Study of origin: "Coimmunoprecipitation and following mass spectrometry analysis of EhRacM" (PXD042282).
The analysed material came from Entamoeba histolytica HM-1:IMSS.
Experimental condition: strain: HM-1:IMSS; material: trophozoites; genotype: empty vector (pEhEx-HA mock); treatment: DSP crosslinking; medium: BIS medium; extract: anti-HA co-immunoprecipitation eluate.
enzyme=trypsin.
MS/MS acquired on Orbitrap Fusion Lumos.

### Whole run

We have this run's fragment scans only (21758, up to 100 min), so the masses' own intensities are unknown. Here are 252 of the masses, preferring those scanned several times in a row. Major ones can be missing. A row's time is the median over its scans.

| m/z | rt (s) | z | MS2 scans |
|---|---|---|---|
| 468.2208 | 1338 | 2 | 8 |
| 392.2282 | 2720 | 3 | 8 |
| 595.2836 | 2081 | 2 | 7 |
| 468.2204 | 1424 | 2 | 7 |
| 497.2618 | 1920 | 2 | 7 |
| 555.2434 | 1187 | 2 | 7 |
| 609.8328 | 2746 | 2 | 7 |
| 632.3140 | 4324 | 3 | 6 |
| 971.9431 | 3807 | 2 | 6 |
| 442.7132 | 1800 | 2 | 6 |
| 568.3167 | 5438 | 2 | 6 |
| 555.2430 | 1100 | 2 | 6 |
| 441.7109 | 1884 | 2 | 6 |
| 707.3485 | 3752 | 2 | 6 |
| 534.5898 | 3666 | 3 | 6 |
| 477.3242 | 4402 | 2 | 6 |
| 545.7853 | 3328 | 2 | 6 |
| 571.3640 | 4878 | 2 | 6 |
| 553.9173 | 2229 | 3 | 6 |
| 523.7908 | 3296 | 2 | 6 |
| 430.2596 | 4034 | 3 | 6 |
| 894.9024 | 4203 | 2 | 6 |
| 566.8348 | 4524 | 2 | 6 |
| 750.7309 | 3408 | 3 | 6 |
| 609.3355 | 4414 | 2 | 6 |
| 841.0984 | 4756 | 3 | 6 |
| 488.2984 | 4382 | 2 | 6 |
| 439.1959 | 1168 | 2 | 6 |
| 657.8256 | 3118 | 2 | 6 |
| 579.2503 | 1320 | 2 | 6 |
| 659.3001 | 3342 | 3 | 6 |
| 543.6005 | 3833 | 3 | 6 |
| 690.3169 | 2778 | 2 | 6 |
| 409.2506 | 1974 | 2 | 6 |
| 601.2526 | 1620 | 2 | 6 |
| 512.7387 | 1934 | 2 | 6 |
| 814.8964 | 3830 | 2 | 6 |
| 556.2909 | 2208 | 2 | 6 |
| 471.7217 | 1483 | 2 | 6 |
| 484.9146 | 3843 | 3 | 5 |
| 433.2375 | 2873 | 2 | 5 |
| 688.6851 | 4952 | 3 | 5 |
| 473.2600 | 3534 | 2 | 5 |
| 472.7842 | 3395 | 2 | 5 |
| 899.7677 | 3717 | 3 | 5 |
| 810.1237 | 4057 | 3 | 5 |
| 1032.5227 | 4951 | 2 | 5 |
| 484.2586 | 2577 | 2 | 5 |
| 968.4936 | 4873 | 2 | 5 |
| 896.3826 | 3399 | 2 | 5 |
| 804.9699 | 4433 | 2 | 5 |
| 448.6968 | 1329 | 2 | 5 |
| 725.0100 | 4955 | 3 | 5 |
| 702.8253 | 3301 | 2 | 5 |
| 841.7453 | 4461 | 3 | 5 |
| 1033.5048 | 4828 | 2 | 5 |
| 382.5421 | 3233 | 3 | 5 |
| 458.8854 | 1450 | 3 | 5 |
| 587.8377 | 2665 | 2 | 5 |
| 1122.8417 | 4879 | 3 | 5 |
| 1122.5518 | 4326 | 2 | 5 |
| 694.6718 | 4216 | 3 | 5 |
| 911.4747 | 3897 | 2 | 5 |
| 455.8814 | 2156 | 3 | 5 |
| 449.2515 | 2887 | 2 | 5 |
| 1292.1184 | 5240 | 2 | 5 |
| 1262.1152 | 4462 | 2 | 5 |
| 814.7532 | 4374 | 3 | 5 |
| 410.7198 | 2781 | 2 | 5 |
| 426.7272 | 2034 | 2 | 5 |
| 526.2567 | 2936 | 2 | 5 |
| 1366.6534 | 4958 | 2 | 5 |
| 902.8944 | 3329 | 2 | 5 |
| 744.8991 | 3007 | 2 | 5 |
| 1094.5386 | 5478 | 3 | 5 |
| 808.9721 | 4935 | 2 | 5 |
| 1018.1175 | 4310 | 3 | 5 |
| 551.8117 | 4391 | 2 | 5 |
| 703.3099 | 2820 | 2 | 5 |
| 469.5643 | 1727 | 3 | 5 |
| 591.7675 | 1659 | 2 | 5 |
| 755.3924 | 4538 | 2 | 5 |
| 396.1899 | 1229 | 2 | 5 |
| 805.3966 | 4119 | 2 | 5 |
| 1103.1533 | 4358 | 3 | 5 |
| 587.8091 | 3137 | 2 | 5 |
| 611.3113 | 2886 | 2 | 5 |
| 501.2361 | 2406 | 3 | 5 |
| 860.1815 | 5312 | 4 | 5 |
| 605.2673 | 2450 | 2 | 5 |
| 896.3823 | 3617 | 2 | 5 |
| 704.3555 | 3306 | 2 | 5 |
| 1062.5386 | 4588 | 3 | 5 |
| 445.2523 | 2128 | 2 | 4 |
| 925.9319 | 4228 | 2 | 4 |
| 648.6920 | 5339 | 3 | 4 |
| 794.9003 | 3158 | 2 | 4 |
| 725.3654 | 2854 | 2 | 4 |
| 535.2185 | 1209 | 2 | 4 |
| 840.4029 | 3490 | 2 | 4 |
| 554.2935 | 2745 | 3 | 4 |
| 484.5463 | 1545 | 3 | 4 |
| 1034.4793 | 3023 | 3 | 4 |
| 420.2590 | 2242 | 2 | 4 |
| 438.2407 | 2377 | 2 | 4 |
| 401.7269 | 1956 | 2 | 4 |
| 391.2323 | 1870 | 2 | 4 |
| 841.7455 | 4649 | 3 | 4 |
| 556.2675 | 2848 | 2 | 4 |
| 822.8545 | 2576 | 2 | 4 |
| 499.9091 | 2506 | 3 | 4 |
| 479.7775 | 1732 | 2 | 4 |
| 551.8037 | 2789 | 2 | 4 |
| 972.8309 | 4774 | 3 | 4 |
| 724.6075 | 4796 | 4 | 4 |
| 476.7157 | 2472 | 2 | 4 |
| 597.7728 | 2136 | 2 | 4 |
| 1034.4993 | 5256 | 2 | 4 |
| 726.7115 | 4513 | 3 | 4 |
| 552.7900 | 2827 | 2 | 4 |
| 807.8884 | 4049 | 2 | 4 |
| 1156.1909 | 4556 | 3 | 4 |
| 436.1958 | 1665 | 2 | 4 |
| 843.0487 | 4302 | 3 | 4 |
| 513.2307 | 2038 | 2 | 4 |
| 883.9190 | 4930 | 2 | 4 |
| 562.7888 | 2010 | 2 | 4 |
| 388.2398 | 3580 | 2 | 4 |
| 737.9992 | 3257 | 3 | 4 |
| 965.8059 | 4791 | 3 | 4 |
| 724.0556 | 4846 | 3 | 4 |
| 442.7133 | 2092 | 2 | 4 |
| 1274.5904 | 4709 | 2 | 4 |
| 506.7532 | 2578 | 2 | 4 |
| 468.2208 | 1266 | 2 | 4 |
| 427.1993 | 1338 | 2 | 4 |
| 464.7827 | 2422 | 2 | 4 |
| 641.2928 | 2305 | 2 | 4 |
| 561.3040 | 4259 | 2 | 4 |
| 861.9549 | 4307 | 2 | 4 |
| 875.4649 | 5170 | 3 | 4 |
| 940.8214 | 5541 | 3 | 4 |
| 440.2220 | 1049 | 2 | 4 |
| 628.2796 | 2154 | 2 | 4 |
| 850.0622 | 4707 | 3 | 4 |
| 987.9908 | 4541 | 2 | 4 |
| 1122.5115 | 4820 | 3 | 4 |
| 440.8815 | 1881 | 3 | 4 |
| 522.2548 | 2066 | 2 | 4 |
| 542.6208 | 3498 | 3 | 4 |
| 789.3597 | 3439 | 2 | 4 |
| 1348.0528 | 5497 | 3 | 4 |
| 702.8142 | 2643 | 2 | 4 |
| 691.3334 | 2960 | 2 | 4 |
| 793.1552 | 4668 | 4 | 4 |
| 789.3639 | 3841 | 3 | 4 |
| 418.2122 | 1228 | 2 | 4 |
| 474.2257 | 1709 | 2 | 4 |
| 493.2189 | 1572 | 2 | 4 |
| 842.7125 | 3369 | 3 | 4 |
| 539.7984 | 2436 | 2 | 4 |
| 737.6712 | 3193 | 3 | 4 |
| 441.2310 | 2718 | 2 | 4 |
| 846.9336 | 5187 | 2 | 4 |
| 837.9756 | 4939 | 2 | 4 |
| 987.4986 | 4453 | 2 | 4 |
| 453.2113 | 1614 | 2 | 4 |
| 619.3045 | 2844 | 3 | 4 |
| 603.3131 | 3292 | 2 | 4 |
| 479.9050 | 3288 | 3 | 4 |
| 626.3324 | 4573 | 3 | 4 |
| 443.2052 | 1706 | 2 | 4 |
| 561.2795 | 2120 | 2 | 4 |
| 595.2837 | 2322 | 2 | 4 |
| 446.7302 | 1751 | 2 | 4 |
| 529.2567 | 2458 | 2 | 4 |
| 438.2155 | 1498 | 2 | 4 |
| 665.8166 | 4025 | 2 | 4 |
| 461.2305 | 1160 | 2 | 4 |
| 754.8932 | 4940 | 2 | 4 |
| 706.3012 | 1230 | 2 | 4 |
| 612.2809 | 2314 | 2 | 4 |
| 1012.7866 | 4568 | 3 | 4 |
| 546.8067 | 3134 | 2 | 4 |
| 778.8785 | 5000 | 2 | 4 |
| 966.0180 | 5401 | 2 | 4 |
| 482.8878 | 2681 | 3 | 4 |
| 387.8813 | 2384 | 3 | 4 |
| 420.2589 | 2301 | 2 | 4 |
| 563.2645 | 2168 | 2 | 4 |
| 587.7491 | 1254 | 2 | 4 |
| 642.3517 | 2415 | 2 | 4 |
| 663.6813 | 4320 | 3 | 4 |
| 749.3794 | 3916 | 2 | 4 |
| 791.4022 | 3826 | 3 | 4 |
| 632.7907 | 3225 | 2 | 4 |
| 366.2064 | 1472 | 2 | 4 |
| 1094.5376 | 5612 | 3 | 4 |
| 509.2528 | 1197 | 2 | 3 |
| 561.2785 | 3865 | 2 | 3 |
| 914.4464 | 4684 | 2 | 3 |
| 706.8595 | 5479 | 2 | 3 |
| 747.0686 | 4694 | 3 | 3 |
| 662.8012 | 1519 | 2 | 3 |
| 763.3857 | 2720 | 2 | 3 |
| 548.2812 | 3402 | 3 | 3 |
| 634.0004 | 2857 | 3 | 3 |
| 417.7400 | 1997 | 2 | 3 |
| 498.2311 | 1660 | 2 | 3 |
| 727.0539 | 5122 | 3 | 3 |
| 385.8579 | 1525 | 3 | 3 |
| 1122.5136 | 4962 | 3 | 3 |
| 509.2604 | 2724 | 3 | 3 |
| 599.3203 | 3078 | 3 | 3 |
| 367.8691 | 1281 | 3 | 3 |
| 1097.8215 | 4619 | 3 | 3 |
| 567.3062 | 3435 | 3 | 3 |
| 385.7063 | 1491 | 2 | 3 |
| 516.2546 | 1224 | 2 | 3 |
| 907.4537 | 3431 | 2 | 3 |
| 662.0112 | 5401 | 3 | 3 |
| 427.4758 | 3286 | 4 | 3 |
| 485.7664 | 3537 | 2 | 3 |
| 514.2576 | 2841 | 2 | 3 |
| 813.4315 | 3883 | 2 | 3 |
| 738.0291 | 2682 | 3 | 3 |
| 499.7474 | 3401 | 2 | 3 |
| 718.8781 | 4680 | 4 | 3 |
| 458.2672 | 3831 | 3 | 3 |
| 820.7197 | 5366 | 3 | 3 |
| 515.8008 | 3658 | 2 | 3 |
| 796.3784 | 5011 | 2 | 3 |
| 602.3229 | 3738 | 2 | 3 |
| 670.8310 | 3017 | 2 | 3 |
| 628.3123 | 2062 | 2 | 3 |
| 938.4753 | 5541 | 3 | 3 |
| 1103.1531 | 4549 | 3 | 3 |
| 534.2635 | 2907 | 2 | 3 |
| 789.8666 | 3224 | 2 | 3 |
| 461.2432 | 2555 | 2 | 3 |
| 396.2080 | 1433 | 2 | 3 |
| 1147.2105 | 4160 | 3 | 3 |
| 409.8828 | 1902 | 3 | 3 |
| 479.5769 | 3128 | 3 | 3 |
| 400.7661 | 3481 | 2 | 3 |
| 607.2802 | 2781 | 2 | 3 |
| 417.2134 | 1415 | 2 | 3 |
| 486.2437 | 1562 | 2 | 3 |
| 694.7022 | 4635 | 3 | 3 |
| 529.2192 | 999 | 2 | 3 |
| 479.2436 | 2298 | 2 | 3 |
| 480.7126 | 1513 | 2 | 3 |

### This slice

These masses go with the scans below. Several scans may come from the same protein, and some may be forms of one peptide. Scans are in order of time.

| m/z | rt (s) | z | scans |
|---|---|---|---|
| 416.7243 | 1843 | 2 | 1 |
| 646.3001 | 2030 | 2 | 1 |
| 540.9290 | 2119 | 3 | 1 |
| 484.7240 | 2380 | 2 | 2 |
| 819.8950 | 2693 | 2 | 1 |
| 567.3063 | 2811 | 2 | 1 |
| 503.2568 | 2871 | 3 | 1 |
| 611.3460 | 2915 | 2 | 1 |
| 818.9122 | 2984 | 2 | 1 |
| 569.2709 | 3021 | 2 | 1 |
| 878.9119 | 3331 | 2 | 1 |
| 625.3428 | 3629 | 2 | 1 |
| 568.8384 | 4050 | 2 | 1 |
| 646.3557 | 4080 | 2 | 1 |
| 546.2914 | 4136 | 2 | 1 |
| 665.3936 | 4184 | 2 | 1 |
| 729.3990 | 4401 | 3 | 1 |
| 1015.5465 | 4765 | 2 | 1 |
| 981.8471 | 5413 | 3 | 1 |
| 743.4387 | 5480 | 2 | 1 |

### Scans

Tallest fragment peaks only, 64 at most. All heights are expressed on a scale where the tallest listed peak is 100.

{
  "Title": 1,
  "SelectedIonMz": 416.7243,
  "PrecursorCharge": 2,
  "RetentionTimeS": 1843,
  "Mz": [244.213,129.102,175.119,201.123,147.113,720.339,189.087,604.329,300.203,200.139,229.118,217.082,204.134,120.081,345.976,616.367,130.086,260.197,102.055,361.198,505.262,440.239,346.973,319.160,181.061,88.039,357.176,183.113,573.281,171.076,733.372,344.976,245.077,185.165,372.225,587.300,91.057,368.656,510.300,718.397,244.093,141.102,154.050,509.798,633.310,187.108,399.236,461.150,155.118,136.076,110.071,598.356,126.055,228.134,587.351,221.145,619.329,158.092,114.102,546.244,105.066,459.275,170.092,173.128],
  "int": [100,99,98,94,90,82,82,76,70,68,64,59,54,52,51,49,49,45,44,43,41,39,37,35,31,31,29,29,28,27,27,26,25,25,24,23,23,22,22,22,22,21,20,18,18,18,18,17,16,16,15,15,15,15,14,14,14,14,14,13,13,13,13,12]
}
Peptide: VEVSVDGK, probability 0.95
Interpreted peaks: y1-H2O+ = 129.102; a2+ = 201.123; y1+ = 147.113; y6+ = 604.329; b2+ = 229.118; y2+ = 204.134; y1-NH3+ = 130.086; E immonium = 102.055; y5+ = 505.262; y3+ = 319.160; D immonium = 88.039; y7+ = 733.372; y6-NH3+ = 587.300; y2-NH3+ = 187.108

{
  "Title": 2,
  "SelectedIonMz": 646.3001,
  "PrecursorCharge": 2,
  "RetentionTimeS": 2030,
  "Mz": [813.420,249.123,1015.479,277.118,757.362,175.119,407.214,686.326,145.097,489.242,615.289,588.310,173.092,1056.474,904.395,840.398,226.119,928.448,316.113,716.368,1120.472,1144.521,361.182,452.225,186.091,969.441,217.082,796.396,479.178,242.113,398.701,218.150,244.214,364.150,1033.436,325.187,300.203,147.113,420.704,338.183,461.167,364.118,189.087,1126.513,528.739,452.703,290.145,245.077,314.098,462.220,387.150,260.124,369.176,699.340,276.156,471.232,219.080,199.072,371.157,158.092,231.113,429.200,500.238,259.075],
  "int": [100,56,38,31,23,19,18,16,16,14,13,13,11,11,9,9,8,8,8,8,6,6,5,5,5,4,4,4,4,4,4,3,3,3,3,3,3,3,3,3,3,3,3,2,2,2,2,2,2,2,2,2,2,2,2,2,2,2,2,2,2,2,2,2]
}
Peptide: FESDPQVQADR, probability 0.99
Interpreted peaks: y7+ = 813.420; a2+ = 249.123; y9+ = 1015.479; b2+ = 277.118; y1+ = 175.119; y7++ = 407.214; y4+ = 489.242; y5+ = 588.310; internal-PQ = 226.119; y8+ = 928.448; y6+ = 716.368; y10+ = 1144.521; y3+ = 361.182; internal-ES = 217.082; y7-NH3+ = 796.396; b4+ = 479.178; y7-NH3++ = 398.701; b3+ = 364.150; internal-PQV = 325.187; b4-H2O+ = 461.167; internal-ES-CO = 189.087; y10-H2O+ = 1126.513; y2+ = 290.145; y6-NH3+ = 699.340; y4-H2O+ = 471.232; internal-ES-H2O = 199.072; y1-NH3+ = 158.092
Probably mixed in: TASEM[Oxidation]AAYNYR/2 at m/z 646.78, with b2+ = 173.092; b3+ = 260.124; y2+ = 338.183; y3+ = 452.225; y4+ = 615.289; y5+ = 686.326; y6+ = 757.362; y7+ = 904.395; y8+ = 1033.436; y9+ = 1120.472

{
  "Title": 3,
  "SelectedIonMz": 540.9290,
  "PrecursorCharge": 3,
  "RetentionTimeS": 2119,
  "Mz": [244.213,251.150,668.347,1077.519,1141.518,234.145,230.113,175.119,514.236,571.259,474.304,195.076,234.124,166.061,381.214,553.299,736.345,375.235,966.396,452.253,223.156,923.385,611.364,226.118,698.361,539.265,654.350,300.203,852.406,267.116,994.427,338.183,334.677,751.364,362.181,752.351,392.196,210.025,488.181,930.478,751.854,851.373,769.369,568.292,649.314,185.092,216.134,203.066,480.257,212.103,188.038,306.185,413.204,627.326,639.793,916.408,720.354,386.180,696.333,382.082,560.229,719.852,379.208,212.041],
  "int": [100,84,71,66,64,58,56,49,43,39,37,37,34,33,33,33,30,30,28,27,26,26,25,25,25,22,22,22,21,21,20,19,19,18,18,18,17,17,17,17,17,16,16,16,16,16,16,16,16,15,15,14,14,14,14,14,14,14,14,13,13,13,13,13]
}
Peptide: TQLHPQM[Oxidation]DTTAFSK, probability 0.99
Interpreted peaks: y10-CH4SO+ = 1077.519; y10+ = 1141.518; y2+ = 234.145; b2+ = 230.113; y10++ = 571.259; y3+ = 381.214; y5+ = 553.299; y4+ = 452.253; y10-CH4SO++ = 539.265; y6+ = 654.350; b7+ = 852.406; y7-H2O+ = 751.364; y7-NH3+ = 752.351; internal-PQM[Oxidation]D = 488.181; y13-NH3++ = 751.854; y7+ = 769.369; y2-H2O+ = 216.134; b4+ = 480.257; b2-H2O+ = 212.103; y11++ = 639.793; y8+ = 916.408; y12++ = 696.333; internal-QLH = 379.208

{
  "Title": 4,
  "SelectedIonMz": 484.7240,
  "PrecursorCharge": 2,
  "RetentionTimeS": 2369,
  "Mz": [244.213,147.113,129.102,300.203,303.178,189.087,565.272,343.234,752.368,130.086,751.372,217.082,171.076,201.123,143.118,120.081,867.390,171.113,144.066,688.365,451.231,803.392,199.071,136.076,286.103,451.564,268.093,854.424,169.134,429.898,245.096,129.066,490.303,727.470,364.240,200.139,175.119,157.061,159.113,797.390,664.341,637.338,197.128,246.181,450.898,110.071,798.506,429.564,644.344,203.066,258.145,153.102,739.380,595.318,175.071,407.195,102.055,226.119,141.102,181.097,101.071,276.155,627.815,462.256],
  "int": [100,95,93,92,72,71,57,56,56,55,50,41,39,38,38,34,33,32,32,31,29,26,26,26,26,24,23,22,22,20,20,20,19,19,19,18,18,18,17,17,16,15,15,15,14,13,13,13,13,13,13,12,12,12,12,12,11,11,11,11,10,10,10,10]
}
Peptide: TDDM[Oxidation]FPVK, probability 0.99
Interpreted peaks: y1+ = 147.113; y1-H2O+ = 129.102; a2+ = 189.087; y3+ = 343.234; y6+ = 752.368; y1-NH3+ = 130.086; b2+ = 217.082; F immonium = 120.081; y7+ = 867.390; y6-CH4SO+ = 688.365; y7-CH4SO+ = 803.392; b2-H2O+ = 199.071; y4+ = 490.303; y5+ = 637.338; y2+ = 246.181

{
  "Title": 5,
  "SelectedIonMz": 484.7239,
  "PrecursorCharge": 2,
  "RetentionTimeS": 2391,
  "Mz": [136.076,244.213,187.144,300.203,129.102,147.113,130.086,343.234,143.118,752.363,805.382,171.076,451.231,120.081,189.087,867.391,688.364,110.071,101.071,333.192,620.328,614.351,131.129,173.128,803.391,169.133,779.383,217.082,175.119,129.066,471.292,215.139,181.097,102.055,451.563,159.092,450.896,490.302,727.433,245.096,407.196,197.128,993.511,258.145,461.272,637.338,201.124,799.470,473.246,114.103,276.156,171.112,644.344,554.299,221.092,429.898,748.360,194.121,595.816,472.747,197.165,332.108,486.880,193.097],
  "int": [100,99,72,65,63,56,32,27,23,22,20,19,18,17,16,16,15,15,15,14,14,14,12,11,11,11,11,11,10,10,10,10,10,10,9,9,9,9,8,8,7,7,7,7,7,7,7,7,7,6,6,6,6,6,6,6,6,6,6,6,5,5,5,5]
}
Same precursor as scan 4 and at about the same time. Recurring here: scan 4's b2+, y1+, y3+, y4+, y5+, y6+ and y7+.
Peptide: TDDM[Oxidation]FPVK, probability 0.99
Interpreted peaks: y1-H2O+ = 129.102; y1+ = 147.113; y1-NH3+ = 130.086; y3+ = 343.234; y6+ = 752.363; F immonium = 120.081; a2+ = 189.087; y7+ = 867.391; y6-CH4SO+ = 688.364; y7-CH4SO+ = 803.391; b2+ = 217.082; y4+ = 490.302; y5+ = 637.338; b3+ = 332.108

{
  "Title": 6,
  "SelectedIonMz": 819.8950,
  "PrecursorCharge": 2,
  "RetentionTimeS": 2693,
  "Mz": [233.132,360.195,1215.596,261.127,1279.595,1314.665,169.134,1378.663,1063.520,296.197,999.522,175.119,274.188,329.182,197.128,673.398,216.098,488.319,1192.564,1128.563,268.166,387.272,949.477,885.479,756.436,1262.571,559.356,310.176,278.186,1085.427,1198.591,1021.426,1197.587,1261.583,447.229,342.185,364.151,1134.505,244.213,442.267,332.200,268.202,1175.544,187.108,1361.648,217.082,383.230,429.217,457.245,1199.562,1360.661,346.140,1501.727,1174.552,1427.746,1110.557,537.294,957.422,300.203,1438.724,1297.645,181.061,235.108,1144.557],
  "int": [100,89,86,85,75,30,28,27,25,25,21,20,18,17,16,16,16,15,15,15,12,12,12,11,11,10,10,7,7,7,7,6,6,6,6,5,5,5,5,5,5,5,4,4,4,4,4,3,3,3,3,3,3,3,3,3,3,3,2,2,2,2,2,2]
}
Peptide: M[Oxidation]LVSENEM[Oxidation]NATIVR, probability 0.99
Interpreted peaks: a2+ = 233.132; b3+ = 360.195; y11-CH4SO+ = 1215.596; b2+ = 261.127; y11+ = 1279.595; y12-CH4SO+ = 1314.665; y12+ = 1378.663; y9+ = 1063.520; b3-CH4SO+ = 296.197; y9-CH4SO+ = 999.522; y1+ = 175.119; y2+ = 274.188; b2-CH4SO+ = 197.128; y6+ = 673.398; y4+ = 488.319; y10+ = 1192.564; y10-CH4SO+ = 1128.563; y3+ = 387.272; y8+ = 949.477; y8-CH4SO+ = 885.479; y7-CH4SO+ = 756.436; y11-NH3+ = 1262.571; y5+ = 559.356; y11-H2O+ = 1261.583; b4+ = 447.229; b3-H2O+ = 342.185; a3+ = 332.200; y10-NH3+ = 1175.544; internal-VS = 187.108; y12-NH3+ = 1361.648; internal-SE = 217.082; b4-CH4SO+ = 383.230; b4-H2O+ = 429.217; y12-H2O+ = 1360.661; y10-H2O+ = 1174.552; y13-CH4SO+ = 1427.746

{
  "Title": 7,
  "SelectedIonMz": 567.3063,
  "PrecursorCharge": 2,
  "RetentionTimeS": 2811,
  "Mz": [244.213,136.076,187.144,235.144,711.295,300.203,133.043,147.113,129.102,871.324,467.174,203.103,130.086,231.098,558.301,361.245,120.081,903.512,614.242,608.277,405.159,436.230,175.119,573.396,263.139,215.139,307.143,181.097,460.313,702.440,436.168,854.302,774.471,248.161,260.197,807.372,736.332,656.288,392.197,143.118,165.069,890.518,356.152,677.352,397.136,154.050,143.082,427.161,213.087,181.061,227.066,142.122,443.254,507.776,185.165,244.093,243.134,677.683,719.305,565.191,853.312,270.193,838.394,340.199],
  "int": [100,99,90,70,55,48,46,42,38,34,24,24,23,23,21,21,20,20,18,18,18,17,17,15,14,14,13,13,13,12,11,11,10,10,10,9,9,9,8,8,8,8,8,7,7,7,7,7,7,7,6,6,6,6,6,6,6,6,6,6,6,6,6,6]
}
Peptide: QDSTELVTIK, probability 0.99
Interpreted peaks: y1+ = 147.113; y1-H2O+ = 129.102; y1-NH3+ = 130.086; prec-H2O++ = 558.301; y3+ = 361.245; y5+ = 573.396; y4+ = 460.313; y6+ = 702.440; y2+ = 260.197; b6-H2O+ = 656.288; y8+ = 890.518; b2-NH3+ = 227.066; b2+ = 244.093
Probably mixed in: YVC[Carbamidomethyl]PFC[Carbamidomethyl]C[Carbamidomethyl]K/2 at m/z 567.23, with b2+ = 263.139; y2+ = 307.143; y3+ = 467.174; y4+ = 614.242; y5+ = 711.295; y6+ = 871.324

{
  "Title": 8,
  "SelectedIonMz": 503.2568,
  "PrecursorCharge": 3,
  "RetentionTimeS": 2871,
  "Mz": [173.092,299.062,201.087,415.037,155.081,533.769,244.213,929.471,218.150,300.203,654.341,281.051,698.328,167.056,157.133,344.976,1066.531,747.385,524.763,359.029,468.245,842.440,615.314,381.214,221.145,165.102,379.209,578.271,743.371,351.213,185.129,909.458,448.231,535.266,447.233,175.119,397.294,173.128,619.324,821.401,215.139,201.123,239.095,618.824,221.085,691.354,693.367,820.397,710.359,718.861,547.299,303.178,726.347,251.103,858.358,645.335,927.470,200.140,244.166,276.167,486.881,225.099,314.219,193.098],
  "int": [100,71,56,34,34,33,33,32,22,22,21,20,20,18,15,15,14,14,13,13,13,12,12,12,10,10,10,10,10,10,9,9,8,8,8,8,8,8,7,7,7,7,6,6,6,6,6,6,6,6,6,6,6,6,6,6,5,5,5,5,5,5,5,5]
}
Peptide: AEAGIHSVQFSYAK, probability 0.99
Interpreted peaks: a2+ = 173.092; b2+ = 201.087; y9++ = 533.769; y8+ = 929.471; y2+ = 218.150; y12++ = 654.341; y9+ = 1066.531; b8-H2O+ = 747.385; y9-H2O++ = 524.763; y4+ = 468.245; y7+ = 842.440; y5+ = 615.314; y3+ = 381.214; internal-AGIH = 379.209; y6+ = 743.371; y11++ M+1 = 619.324; y2-NH3+ = 201.123; y11++ = 618.824; y13++ = 718.861; y6-NH3+ = 726.347; internal-SY = 251.103; y12-H2O++ = 645.335; y2-H2O+ = 200.140; internal-HS = 225.099

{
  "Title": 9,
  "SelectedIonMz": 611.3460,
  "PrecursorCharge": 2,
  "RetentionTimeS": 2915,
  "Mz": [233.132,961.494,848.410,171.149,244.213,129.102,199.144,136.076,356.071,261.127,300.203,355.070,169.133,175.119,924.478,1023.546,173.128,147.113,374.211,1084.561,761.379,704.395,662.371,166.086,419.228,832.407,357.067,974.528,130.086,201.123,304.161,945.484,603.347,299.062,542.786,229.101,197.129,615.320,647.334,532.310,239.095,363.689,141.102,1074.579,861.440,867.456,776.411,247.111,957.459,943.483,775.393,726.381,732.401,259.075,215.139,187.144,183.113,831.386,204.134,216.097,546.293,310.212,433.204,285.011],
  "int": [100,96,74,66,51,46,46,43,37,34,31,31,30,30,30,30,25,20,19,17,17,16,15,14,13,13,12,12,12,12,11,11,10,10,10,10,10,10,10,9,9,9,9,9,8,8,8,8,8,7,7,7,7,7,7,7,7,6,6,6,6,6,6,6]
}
Peptide: VVVGYTAINTGK, probability 0.99
Interpreted peaks: a2+ = 171.149; y1-H2O+ = 129.102; b2+ = 199.144; Y immonium = 136.076; y9+ = 924.478; y10+ = 1023.546; y1+ = 147.113; y7+ = 704.395; y4+ = 419.228; y1-NH3+ = 130.086; y6+ = 603.347; y5+ = 532.310; y8+ = 867.456; y2+ = 204.134
Probably mixed in: M[Oxidation]ILSNTLEER/2 at m/z 611.31, with y1+ = 175.119; b2+ = 261.127; y2+ = 304.161; b3+ = 374.211; y3+ = 433.204; y5+ = 647.334; y6+ = 761.379; y7+ = 848.410; y8+ = 961.494; y9+ = 1074.579

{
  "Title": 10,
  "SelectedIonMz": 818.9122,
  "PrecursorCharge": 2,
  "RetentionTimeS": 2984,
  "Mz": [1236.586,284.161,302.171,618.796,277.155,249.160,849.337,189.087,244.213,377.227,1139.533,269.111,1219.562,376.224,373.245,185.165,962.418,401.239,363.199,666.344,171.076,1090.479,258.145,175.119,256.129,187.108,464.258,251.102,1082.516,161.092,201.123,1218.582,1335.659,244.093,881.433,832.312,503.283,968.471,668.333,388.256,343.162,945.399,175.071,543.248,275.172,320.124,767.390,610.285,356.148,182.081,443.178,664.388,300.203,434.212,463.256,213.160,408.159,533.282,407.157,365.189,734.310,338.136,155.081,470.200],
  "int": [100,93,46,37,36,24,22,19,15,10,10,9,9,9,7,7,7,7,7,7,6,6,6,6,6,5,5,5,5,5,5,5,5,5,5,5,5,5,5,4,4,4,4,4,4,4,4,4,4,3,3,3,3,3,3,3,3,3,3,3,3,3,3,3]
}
Peptide: TSIVPGNSNTYDIQK, probability 0.99
Interpreted peaks: y11+ = 1236.586; b3-H2O+ = 284.161; b3+ = 302.171; y11++ = 618.796; b2+ = 189.087; y10+ = 1139.533; y11-NH3+ = 1219.562; a4+ = 373.245; internal-IV-CO = 185.165; b4+ = 401.239; y5+ = 666.344; b2-H2O+ = 171.076; y2-NH3+ = 258.145; y9+ = 1082.516; a2+ = 161.092; internal-SI = 201.123; y11-H2O+ = 1218.582; y12+ = 1335.659; y7+ = 881.433; y4+ = 503.283; y8+ = 968.471; y12++ = 668.333; y3+ = 388.256; y2+ = 275.172; y6+ = 767.390; y11-NH3++ = 610.285; internal-IV = 213.160; internal-PG = 155.081; internal-PGNSN = 470.200

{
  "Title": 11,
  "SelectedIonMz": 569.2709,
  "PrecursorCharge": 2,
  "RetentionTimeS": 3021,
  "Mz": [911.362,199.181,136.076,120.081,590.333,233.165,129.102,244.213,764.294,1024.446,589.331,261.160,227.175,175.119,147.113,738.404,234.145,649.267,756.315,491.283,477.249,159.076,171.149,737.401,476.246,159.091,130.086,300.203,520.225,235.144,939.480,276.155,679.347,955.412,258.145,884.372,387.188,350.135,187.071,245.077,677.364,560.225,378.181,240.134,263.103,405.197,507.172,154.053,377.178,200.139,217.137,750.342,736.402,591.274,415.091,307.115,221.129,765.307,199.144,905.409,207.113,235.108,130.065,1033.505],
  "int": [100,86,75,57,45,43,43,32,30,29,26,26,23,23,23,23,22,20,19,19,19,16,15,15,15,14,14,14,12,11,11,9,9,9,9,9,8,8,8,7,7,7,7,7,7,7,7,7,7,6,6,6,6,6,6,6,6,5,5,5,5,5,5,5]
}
Peptide: ILFDEDEEK, probability 0.99
Interpreted peaks: y7+ = 911.362; a2+ = 199.181; F immonium = 120.081; y1-H2O+ = 129.102; y6+ = 764.294; y8+ = 1024.446; b2+ = 227.175; y1+ = 147.113; y5+ = 649.267; y1-NH3+ = 130.086; y4+ = 520.225; y2+ = 276.155; y2-H2O+ = 258.145; y3-H2O+ = 387.188; y3+ = 405.197; internal-FDED = 507.172

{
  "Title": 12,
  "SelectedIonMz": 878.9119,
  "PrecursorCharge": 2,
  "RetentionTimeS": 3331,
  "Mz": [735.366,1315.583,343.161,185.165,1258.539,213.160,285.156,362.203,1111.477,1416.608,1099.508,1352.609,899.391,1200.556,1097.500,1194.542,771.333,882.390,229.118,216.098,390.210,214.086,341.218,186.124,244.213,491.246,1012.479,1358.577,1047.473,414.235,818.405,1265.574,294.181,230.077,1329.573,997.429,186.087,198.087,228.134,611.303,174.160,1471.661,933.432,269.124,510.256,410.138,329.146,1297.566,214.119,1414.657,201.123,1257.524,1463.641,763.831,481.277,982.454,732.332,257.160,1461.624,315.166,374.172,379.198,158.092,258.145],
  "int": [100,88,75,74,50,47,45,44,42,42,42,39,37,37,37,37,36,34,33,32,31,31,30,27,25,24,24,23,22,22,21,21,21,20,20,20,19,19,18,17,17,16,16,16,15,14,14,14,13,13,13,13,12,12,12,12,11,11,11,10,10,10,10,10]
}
Peptide: LDNVDTSIQC[Carbamidomethyl]TTDFK, probability 0.90
Interpreted peaks: y11+ = 1315.583; b3+ = 343.161; y9+ = 1099.508; y7+ = 899.391; y10+ = 1200.556; y6+ = 771.333; b2+ = 229.118; y8+ = 1012.479; y2+ = 294.181; y5+ = 611.303; y4+ = 510.256; internal-DNV = 329.146; y11-H2O+ = 1297.566; y12+ = 1414.657; a2+ = 201.123; b13+ = 1463.641; a3+ = 315.166

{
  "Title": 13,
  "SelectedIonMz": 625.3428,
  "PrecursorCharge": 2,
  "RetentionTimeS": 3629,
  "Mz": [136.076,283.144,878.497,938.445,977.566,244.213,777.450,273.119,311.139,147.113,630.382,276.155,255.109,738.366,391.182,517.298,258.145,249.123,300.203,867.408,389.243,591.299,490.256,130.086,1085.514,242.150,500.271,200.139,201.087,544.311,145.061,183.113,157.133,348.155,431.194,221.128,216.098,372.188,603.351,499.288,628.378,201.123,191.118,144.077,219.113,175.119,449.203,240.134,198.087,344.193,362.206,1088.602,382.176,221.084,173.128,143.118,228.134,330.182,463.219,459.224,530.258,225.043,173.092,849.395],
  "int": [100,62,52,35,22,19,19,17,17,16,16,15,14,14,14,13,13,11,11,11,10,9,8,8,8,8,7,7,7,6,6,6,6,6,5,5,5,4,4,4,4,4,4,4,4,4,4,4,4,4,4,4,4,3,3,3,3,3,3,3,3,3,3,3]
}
Peptide: GSQVTFIQLEK, probability 0.99
Interpreted peaks: y7+ = 878.497; y8+ = 977.566; y6+ = 777.450; b3+ = 273.119; y1+ = 147.113; y5+ = 630.382; y2+ = 276.155; b3-H2O+ = 255.109; y4+ = 517.298; y2-H2O+ = 258.145; y3+ = 389.243; y1-NH3+ = 130.086; y4-NH3+ = 500.271; y9-H2O++ = 544.311; b2+ = 145.061; b4+ = 372.188; y4-H2O+ = 499.288; a4+ = 344.193; internal-TFI = 362.206; y9-NH3+ = 1088.602
Probably mixed in: YFAEFTVDEK/2 at m/z 624.79, with b2+ = 311.139; b3+ = 382.176; y3+ = 391.182; y5+ = 591.299; y6+ = 738.366; y7+ = 867.408; y8+ = 938.445; y9+ = 1085.514

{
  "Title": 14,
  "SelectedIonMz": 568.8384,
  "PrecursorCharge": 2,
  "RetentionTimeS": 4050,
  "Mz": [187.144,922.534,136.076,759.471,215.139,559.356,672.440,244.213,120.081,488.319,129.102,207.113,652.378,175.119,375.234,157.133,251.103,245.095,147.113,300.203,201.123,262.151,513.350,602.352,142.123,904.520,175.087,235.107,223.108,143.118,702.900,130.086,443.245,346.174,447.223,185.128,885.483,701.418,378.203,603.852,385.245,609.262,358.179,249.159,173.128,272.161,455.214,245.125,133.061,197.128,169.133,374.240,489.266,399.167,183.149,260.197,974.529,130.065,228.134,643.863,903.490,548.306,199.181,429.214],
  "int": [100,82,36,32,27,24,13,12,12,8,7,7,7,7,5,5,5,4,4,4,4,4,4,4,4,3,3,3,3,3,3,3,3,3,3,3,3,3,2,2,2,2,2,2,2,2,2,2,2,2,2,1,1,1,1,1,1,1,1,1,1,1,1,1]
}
Peptide: TIYSIALISR, probability 0.99
Interpreted peaks: a2+ = 187.144; y8+ = 922.534; Y immonium = 136.076; y7+ = 759.471; b2+ = 215.139; y5+ = 559.356; y6+ = 672.440; y4+ = 488.319; y1+ = 175.119; y3+ = 375.234; internal-IA-CO = 157.133; internal-YS = 251.103; internal-SI = 201.123; y2+ = 262.151; y8-H2O+ = 904.520; internal-YS-CO = 223.108; b4-H2O+ = 447.223; internal-IA = 185.128; b3+ = 378.203; internal-SIAL = 385.245; internal-SI-CO = 173.128; internal-SIA = 272.161; y2-NH3+ = 245.125; b2-H2O+ = 197.128

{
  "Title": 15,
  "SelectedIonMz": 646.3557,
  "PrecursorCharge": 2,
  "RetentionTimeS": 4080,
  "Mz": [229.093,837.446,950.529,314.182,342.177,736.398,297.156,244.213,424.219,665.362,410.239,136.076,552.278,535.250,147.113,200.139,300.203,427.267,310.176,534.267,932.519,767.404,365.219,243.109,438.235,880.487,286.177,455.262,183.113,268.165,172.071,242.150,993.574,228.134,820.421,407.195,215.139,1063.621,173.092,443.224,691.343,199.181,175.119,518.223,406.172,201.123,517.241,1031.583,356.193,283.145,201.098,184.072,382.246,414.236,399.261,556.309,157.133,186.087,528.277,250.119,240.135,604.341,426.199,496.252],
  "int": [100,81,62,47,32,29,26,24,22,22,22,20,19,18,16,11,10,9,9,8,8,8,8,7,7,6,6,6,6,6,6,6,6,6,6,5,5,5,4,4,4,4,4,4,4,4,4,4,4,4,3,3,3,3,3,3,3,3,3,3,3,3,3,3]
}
Peptide: GGNILTAIQNYK, probability 0.99
Interpreted peaks: b3+ = 229.093; y7+ = 837.446; y8+ = 950.529; a4+ = 314.182; b4+ = 342.177; y6+ = 736.398; y3+ = 424.219; y5+ = 665.362; Y immonium = 136.076; y4+ = 552.278; y4-NH3+ = 535.250; y1+ = 147.113; internal-NI-CO = 200.139; a5+ = 427.267; y2+ = 310.176; y4-H2O+ = 534.267; y8-H2O+ = 932.519; internal-QN = 243.109; b5-NH3+ = 438.235; internal-LTA = 286.177; b5+ = 455.262; internal-LTA-H2O = 268.165; internal-GN = 172.071; internal-IQ = 242.150; internal-NI = 228.134; y7-NH3+ = 820.421; y3-NH3+ = 407.195; internal-LT = 215.139; y9+ = 1063.621; internal-TA = 173.092; internal-QNY = 406.172; internal-IQN = 356.193; a3+ = 201.098; internal-TAIQ = 414.236; internal-ILTA = 399.261; b6+ = 556.309

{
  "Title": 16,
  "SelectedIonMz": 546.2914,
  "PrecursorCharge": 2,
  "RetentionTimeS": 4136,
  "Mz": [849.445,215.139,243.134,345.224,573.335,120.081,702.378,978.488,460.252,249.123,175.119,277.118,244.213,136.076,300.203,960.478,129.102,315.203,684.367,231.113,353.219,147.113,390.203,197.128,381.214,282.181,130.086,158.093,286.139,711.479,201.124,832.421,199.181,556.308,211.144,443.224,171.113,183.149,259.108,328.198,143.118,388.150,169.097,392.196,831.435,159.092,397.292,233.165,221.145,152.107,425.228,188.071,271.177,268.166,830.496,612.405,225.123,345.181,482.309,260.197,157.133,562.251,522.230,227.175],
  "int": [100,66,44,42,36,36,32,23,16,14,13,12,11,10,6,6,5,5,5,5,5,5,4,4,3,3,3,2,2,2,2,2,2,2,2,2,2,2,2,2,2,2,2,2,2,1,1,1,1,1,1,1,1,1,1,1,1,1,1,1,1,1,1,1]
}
Peptide: LEFELDGIR, probability 0.99
Interpreted peaks: y7+ = 849.445; a2+ = 215.139; b2+ = 243.134; y3+ = 345.224; y5+ = 573.335; F immonium = 120.081; y6+ = 702.378; y8+ = 978.488; y4+ = 460.252; internal-EF-CO = 249.123; y1+ = 175.119; internal-EF = 277.118; y8-H2O+ = 960.478; y6-H2O+ = 684.367; b3+ = 390.203; y1-NH3+ = 158.093; internal-LDG = 286.139; y7-NH3+ = 832.421; y5-NH3+ = 556.308; y4-NH3+ = 443.224; internal-GI = 171.113; internal-EF-H2O = 259.108; y3-NH3+ = 328.198; internal-GI-CO = 143.118; y7-H2O+ = 831.435; y7++ = 425.228; y2-NH3+ = 271.177; b2-H2O+ = 225.123

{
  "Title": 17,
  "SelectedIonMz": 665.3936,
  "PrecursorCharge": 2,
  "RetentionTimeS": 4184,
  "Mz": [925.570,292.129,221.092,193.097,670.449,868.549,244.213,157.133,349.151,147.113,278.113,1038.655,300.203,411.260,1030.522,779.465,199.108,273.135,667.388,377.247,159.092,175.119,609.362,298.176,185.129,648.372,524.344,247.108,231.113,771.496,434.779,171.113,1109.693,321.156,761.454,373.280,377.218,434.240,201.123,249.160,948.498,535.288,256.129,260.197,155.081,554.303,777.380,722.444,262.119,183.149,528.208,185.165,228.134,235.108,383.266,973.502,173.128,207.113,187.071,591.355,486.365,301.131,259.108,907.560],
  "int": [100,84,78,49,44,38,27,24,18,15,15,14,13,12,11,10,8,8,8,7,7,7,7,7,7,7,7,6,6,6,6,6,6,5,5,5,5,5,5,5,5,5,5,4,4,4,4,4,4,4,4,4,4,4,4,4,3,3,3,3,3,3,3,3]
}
Peptide: GYAIGPTPSLLIK, probability 0.99
Interpreted peaks: y9+ = 925.570; b3+ = 292.129; b2+ = 221.092; a2+ = 193.097; y6+ = 670.449; y8+ = 868.549; internal-AI-CO = 157.133; y1+ = 147.113; y10+ = 1038.655; internal-PSLL = 411.260; internal-PT = 199.108; y7-H2O++ = 377.247; internal-PTPSLL = 609.362; internal-PSL = 298.176; internal-AI = 185.129; internal-PSLLI = 524.344; y7+ = 771.496; y8++ = 434.779; internal-IG = 171.113; y11+ = 1109.693; y3+ = 373.280; internal-SL = 201.123; internal-GPT = 256.129; y2+ = 260.197; internal-GP = 155.081; internal-YA = 235.108; internal-SL-CO = 173.128; internal-YA-CO = 207.113; y4+ = 486.365; y9-H2O+ = 907.560

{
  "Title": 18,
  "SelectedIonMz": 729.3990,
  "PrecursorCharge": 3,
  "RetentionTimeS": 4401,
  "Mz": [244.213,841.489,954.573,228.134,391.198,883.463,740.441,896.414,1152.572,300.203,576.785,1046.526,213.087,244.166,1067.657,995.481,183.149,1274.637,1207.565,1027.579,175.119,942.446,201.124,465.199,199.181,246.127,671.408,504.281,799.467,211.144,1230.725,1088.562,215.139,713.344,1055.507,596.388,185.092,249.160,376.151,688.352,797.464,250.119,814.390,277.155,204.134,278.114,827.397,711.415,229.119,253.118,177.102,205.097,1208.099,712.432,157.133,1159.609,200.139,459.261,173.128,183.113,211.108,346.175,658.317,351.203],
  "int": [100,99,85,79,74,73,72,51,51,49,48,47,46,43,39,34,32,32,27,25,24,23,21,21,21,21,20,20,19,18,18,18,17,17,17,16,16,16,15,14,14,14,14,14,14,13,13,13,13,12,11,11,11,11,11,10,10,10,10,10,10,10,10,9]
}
Peptide: RLNLVDGDYIDLQTVNLPK, probability 0.99
Interpreted peaks: b8+ = 883.463; b9+ = 1046.526; y2+ = 244.166; b11+ = 1274.637; y9+ = 1027.579; y6+ = 671.408; y7+ = 799.467; b5+ = 596.388; b4++ = 249.160; b6+ = 711.415; b10+ = 1159.609

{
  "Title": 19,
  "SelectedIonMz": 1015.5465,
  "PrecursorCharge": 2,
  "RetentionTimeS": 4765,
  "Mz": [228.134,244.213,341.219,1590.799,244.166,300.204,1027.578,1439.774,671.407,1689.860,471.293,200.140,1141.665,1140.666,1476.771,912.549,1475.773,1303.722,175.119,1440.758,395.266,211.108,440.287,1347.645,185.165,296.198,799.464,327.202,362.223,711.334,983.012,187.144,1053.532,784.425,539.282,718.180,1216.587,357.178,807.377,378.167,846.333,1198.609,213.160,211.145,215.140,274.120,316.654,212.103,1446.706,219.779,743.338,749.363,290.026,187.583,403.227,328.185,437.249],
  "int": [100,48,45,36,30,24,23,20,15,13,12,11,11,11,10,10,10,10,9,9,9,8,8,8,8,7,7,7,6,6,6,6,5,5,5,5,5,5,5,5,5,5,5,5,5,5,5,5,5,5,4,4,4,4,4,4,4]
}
Compared with scan 18, this peptide measures about 156.10 Da lighter. The peaks in common include that scan's y2+, y6+, y7+ and y9+. Shifted by that mass: that scan's b5+ to 440.287 (b4+ here).
Peptide: LNLVDGDYIDLQTVNLPK, probability 0.99
Interpreted peaks: b2+ = 228.134; b3+ = 341.219; y14+ = 1590.799; y2+ = 244.166; y9+ = 1027.578; y6+ = 671.407; y15+ = 1689.860; y4+ = 471.293; a2+ = 200.140; y10+ M+1 = 1141.665; y10+ = 1140.666; y13+ M+1 = 1476.771; y8+ = 912.549; y13+ = 1475.773; y11+ = 1303.722; b2-NH3+ = 211.108; b4+ = 440.287; internal-LV-CO = 185.165; y7+ = 799.464; internal-NLV = 327.202; internal-DLQ = 357.178; internal-LV = 213.160; internal-LP = 211.145; internal-LVD = 328.185

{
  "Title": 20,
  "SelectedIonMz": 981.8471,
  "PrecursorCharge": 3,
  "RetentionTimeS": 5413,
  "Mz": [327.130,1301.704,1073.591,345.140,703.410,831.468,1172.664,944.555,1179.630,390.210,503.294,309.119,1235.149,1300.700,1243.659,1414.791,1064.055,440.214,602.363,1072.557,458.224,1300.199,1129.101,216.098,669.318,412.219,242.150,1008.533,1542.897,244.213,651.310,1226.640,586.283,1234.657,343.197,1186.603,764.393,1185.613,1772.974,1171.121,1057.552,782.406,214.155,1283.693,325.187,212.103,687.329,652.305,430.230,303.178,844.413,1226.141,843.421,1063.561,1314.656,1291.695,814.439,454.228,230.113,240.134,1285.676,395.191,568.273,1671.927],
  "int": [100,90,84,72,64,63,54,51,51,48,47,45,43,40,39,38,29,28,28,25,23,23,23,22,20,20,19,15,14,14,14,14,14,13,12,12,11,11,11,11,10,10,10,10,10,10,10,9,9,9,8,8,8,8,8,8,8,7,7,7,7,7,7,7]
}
Peptide: ESQIQTIQNETEKIEVELQTVLSQR, probability 0.99
Interpreted peaks: b3-H2O+ = 327.130; y11+ = 1301.704; y9+ = 1073.591; b3+ = 345.140; y6+ = 703.410; y7+ = 831.468; y10+ = 1172.664; y8+ = 944.555; y20++ = 1179.630; y3+ = 390.210; y4+ = 503.294; y21-NH3++ = 1235.149; y22++ M+1 = 1300.700; y21++ = 1243.659; y12+ = 1414.791; y18-NH3++ = 1064.055; b4-H2O+ = 440.214; y5+ = 602.363; y18++ = 1072.557; b4+ = 458.224; y22++ = 1300.199; y19++ = 1129.101; internal-SQ = 216.098; b6-H2O+ = 669.318; internal-QI = 242.150; y17++ = 1008.533; y13+ = 1542.897; b5+ = 586.283; y21-H2O++ = 1234.657; internal-IQT = 343.197; y15+ = 1772.974; y20-NH3++ = 1171.121; b7-H2O+ = 782.406; internal-QI-CO = 214.155; y11-H2O+ = 1283.693; internal-IQT-H2O = 325.187; internal-QT-H2O = 212.103; b6+ = 687.329; a4+ = 430.230; y2+ = 303.178; y18-H2O++ = 1063.561; y22-NH3++ = 1291.695; y7-NH3+ = 814.439; internal-QT = 230.113; b5-H2O+ = 568.273; y14+ = 1671.927

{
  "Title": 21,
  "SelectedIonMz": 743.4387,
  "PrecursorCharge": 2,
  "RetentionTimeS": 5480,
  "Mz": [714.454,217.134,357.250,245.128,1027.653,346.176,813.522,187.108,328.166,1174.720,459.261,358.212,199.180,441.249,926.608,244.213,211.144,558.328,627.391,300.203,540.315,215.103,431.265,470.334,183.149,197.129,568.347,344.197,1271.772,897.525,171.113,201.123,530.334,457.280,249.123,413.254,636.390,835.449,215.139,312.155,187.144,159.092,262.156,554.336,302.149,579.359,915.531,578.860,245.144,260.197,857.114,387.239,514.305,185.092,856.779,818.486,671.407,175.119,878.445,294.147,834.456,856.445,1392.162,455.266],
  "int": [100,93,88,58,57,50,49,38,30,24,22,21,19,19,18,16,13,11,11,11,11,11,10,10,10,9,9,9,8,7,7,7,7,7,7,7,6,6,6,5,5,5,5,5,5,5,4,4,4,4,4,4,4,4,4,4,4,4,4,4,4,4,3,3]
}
Peptide: DVPFTIVPFLPIK, probability 0.99
Interpreted peaks: y6+ = 714.454; internal-PF-CO = 217.134; y3+ = 357.250; internal-PF = 245.128; y9+ = 1027.653; internal-PFT = 346.176; y7+ = 813.522; a2+ = 187.108; internal-PFT-H2O = 328.166; y10+ = 1174.720; internal-PFTI = 459.261; internal-PFL = 358.212; y8+ = 926.608; internal-LP = 211.144; internal-PFTIV = 558.328; y11-H2O++ = 627.391; b2+ = 215.103; y4+ = 470.334; internal-LP-CO = 183.149; internal-VP = 197.129; internal-PFLPI = 568.347; internal-VPF = 344.197; y11+ = 1271.772; internal-IVPF = 457.280; internal-FT = 249.123; y11++ = 636.390; internal-TI = 215.139; b3+ = 312.155; internal-TI-CO = 187.144; y10-H2O++ M+1 = 579.359; y10-H2O++ = 578.860; y2+ = 260.197; b3-H2O+ = 294.147; internal-PFLP = 455.266

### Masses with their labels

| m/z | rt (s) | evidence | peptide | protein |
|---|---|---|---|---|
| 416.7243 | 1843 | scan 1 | VEVSVDGK | Uncharacterized protein (C4LYV8) |
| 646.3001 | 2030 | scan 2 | FESDPQVQADR | Uncharacterized protein (C4LU57) |
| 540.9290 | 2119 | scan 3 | TQLHPQM[Oxidation]DTTAFSK | Coatomer subunit delta (A0A8U0WP69) |
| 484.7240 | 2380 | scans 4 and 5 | TDDM[Oxidation]FPVK | Coatomer subunit delta (A0A8U0WP69) |
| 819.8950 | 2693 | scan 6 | M[Oxidation]LVSENEM[Oxidation]NATIVR | Uncharacterized protein (C4LYV8) |
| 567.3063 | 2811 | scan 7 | QDSTELVTIK | Uncharacterized protein (C4LYV8) |
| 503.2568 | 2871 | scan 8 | AEAGIHSVQFSYAK | Uncharacterized protein (C4LYV8) |
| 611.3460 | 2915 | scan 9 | VVVGYTAINTGK | Uncharacterized protein (C4LYV8) |
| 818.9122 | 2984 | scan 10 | TSIVPGNSNTYDIQK | Uncharacterized protein (C4LU57) |
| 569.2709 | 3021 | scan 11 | ILFDEDEEK | Coatomer subunit delta (A0A8U0WP69) |
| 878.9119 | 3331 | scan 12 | LDNVDTSIQC[Carbamidomethyl]TTDFK | Coatomer subunit delta (A0A8U0WP69) |
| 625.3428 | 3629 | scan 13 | GSQVTFIQLEK | Coatomer subunit delta (A0A8U0WP69) |
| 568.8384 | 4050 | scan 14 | TIYSIALISR | Coatomer subunit delta (A0A8U0WP69) |
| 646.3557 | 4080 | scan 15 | GGNILTAIQNYK | Coatomer subunit delta (A0A8U0WP69) |
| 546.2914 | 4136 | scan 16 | LEFELDGIR | Uncharacterized protein (C4LU57) |
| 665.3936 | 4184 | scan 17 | GYAIGPTPSLLIK | Coatomer subunit delta (A0A8U0WP69) |
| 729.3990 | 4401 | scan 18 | RLNLVDGDYIDLQTVNLPK | Ubiquitin fusion degradation protein 1 homolog, putative (B1N2R2) |
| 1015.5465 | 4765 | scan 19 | LNLVDGDYIDLQTVNLPK | Ubiquitin fusion degradation protein 1 homolog, putative (B1N2R2) |
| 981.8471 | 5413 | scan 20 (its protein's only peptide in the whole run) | ESQIQTIQNETEKIEVELQTVLSQR | Uncharacterized protein (C4LW91) (rests on one peptide) |
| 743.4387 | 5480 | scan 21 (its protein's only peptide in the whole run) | DVPFTIVPFLPIK | Uncharacterized protein (C4M6P1) (rests on one peptide) |

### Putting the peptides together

- Scans 1, 6, 7, 8 and 9: 5 peptides of Uncharacterized protein (EHI_010710, C4LYV8). These scans cover residues 122-135, 166-173, 182-205 and 244-255 of its 423 residues.
- Scans 2, 10 and 16: 3 peptides of Uncharacterized protein (EHI_068670, C4LU57). These scans cover residues 92-106, 124-134 and 141-149 of its 166 residues.
- Scans 3, 4, 5, 11, 12, 13, 14, 15 and 17: 8 peptides of Coatomer subunit delta (EHI_126990, A0A8U0WP69). These scans cover residues 2-23, 40-50, 237-245, 332-345, 357-369, 461-468 and 487-501 of its 504 residues.
- Scans 18 and 19: 2 peptides of Ubiquitin fusion degradation protein 1 homolog, putative (EHI_125920, B1N2R2). These scans cover residues 91-109 of its 254 residues.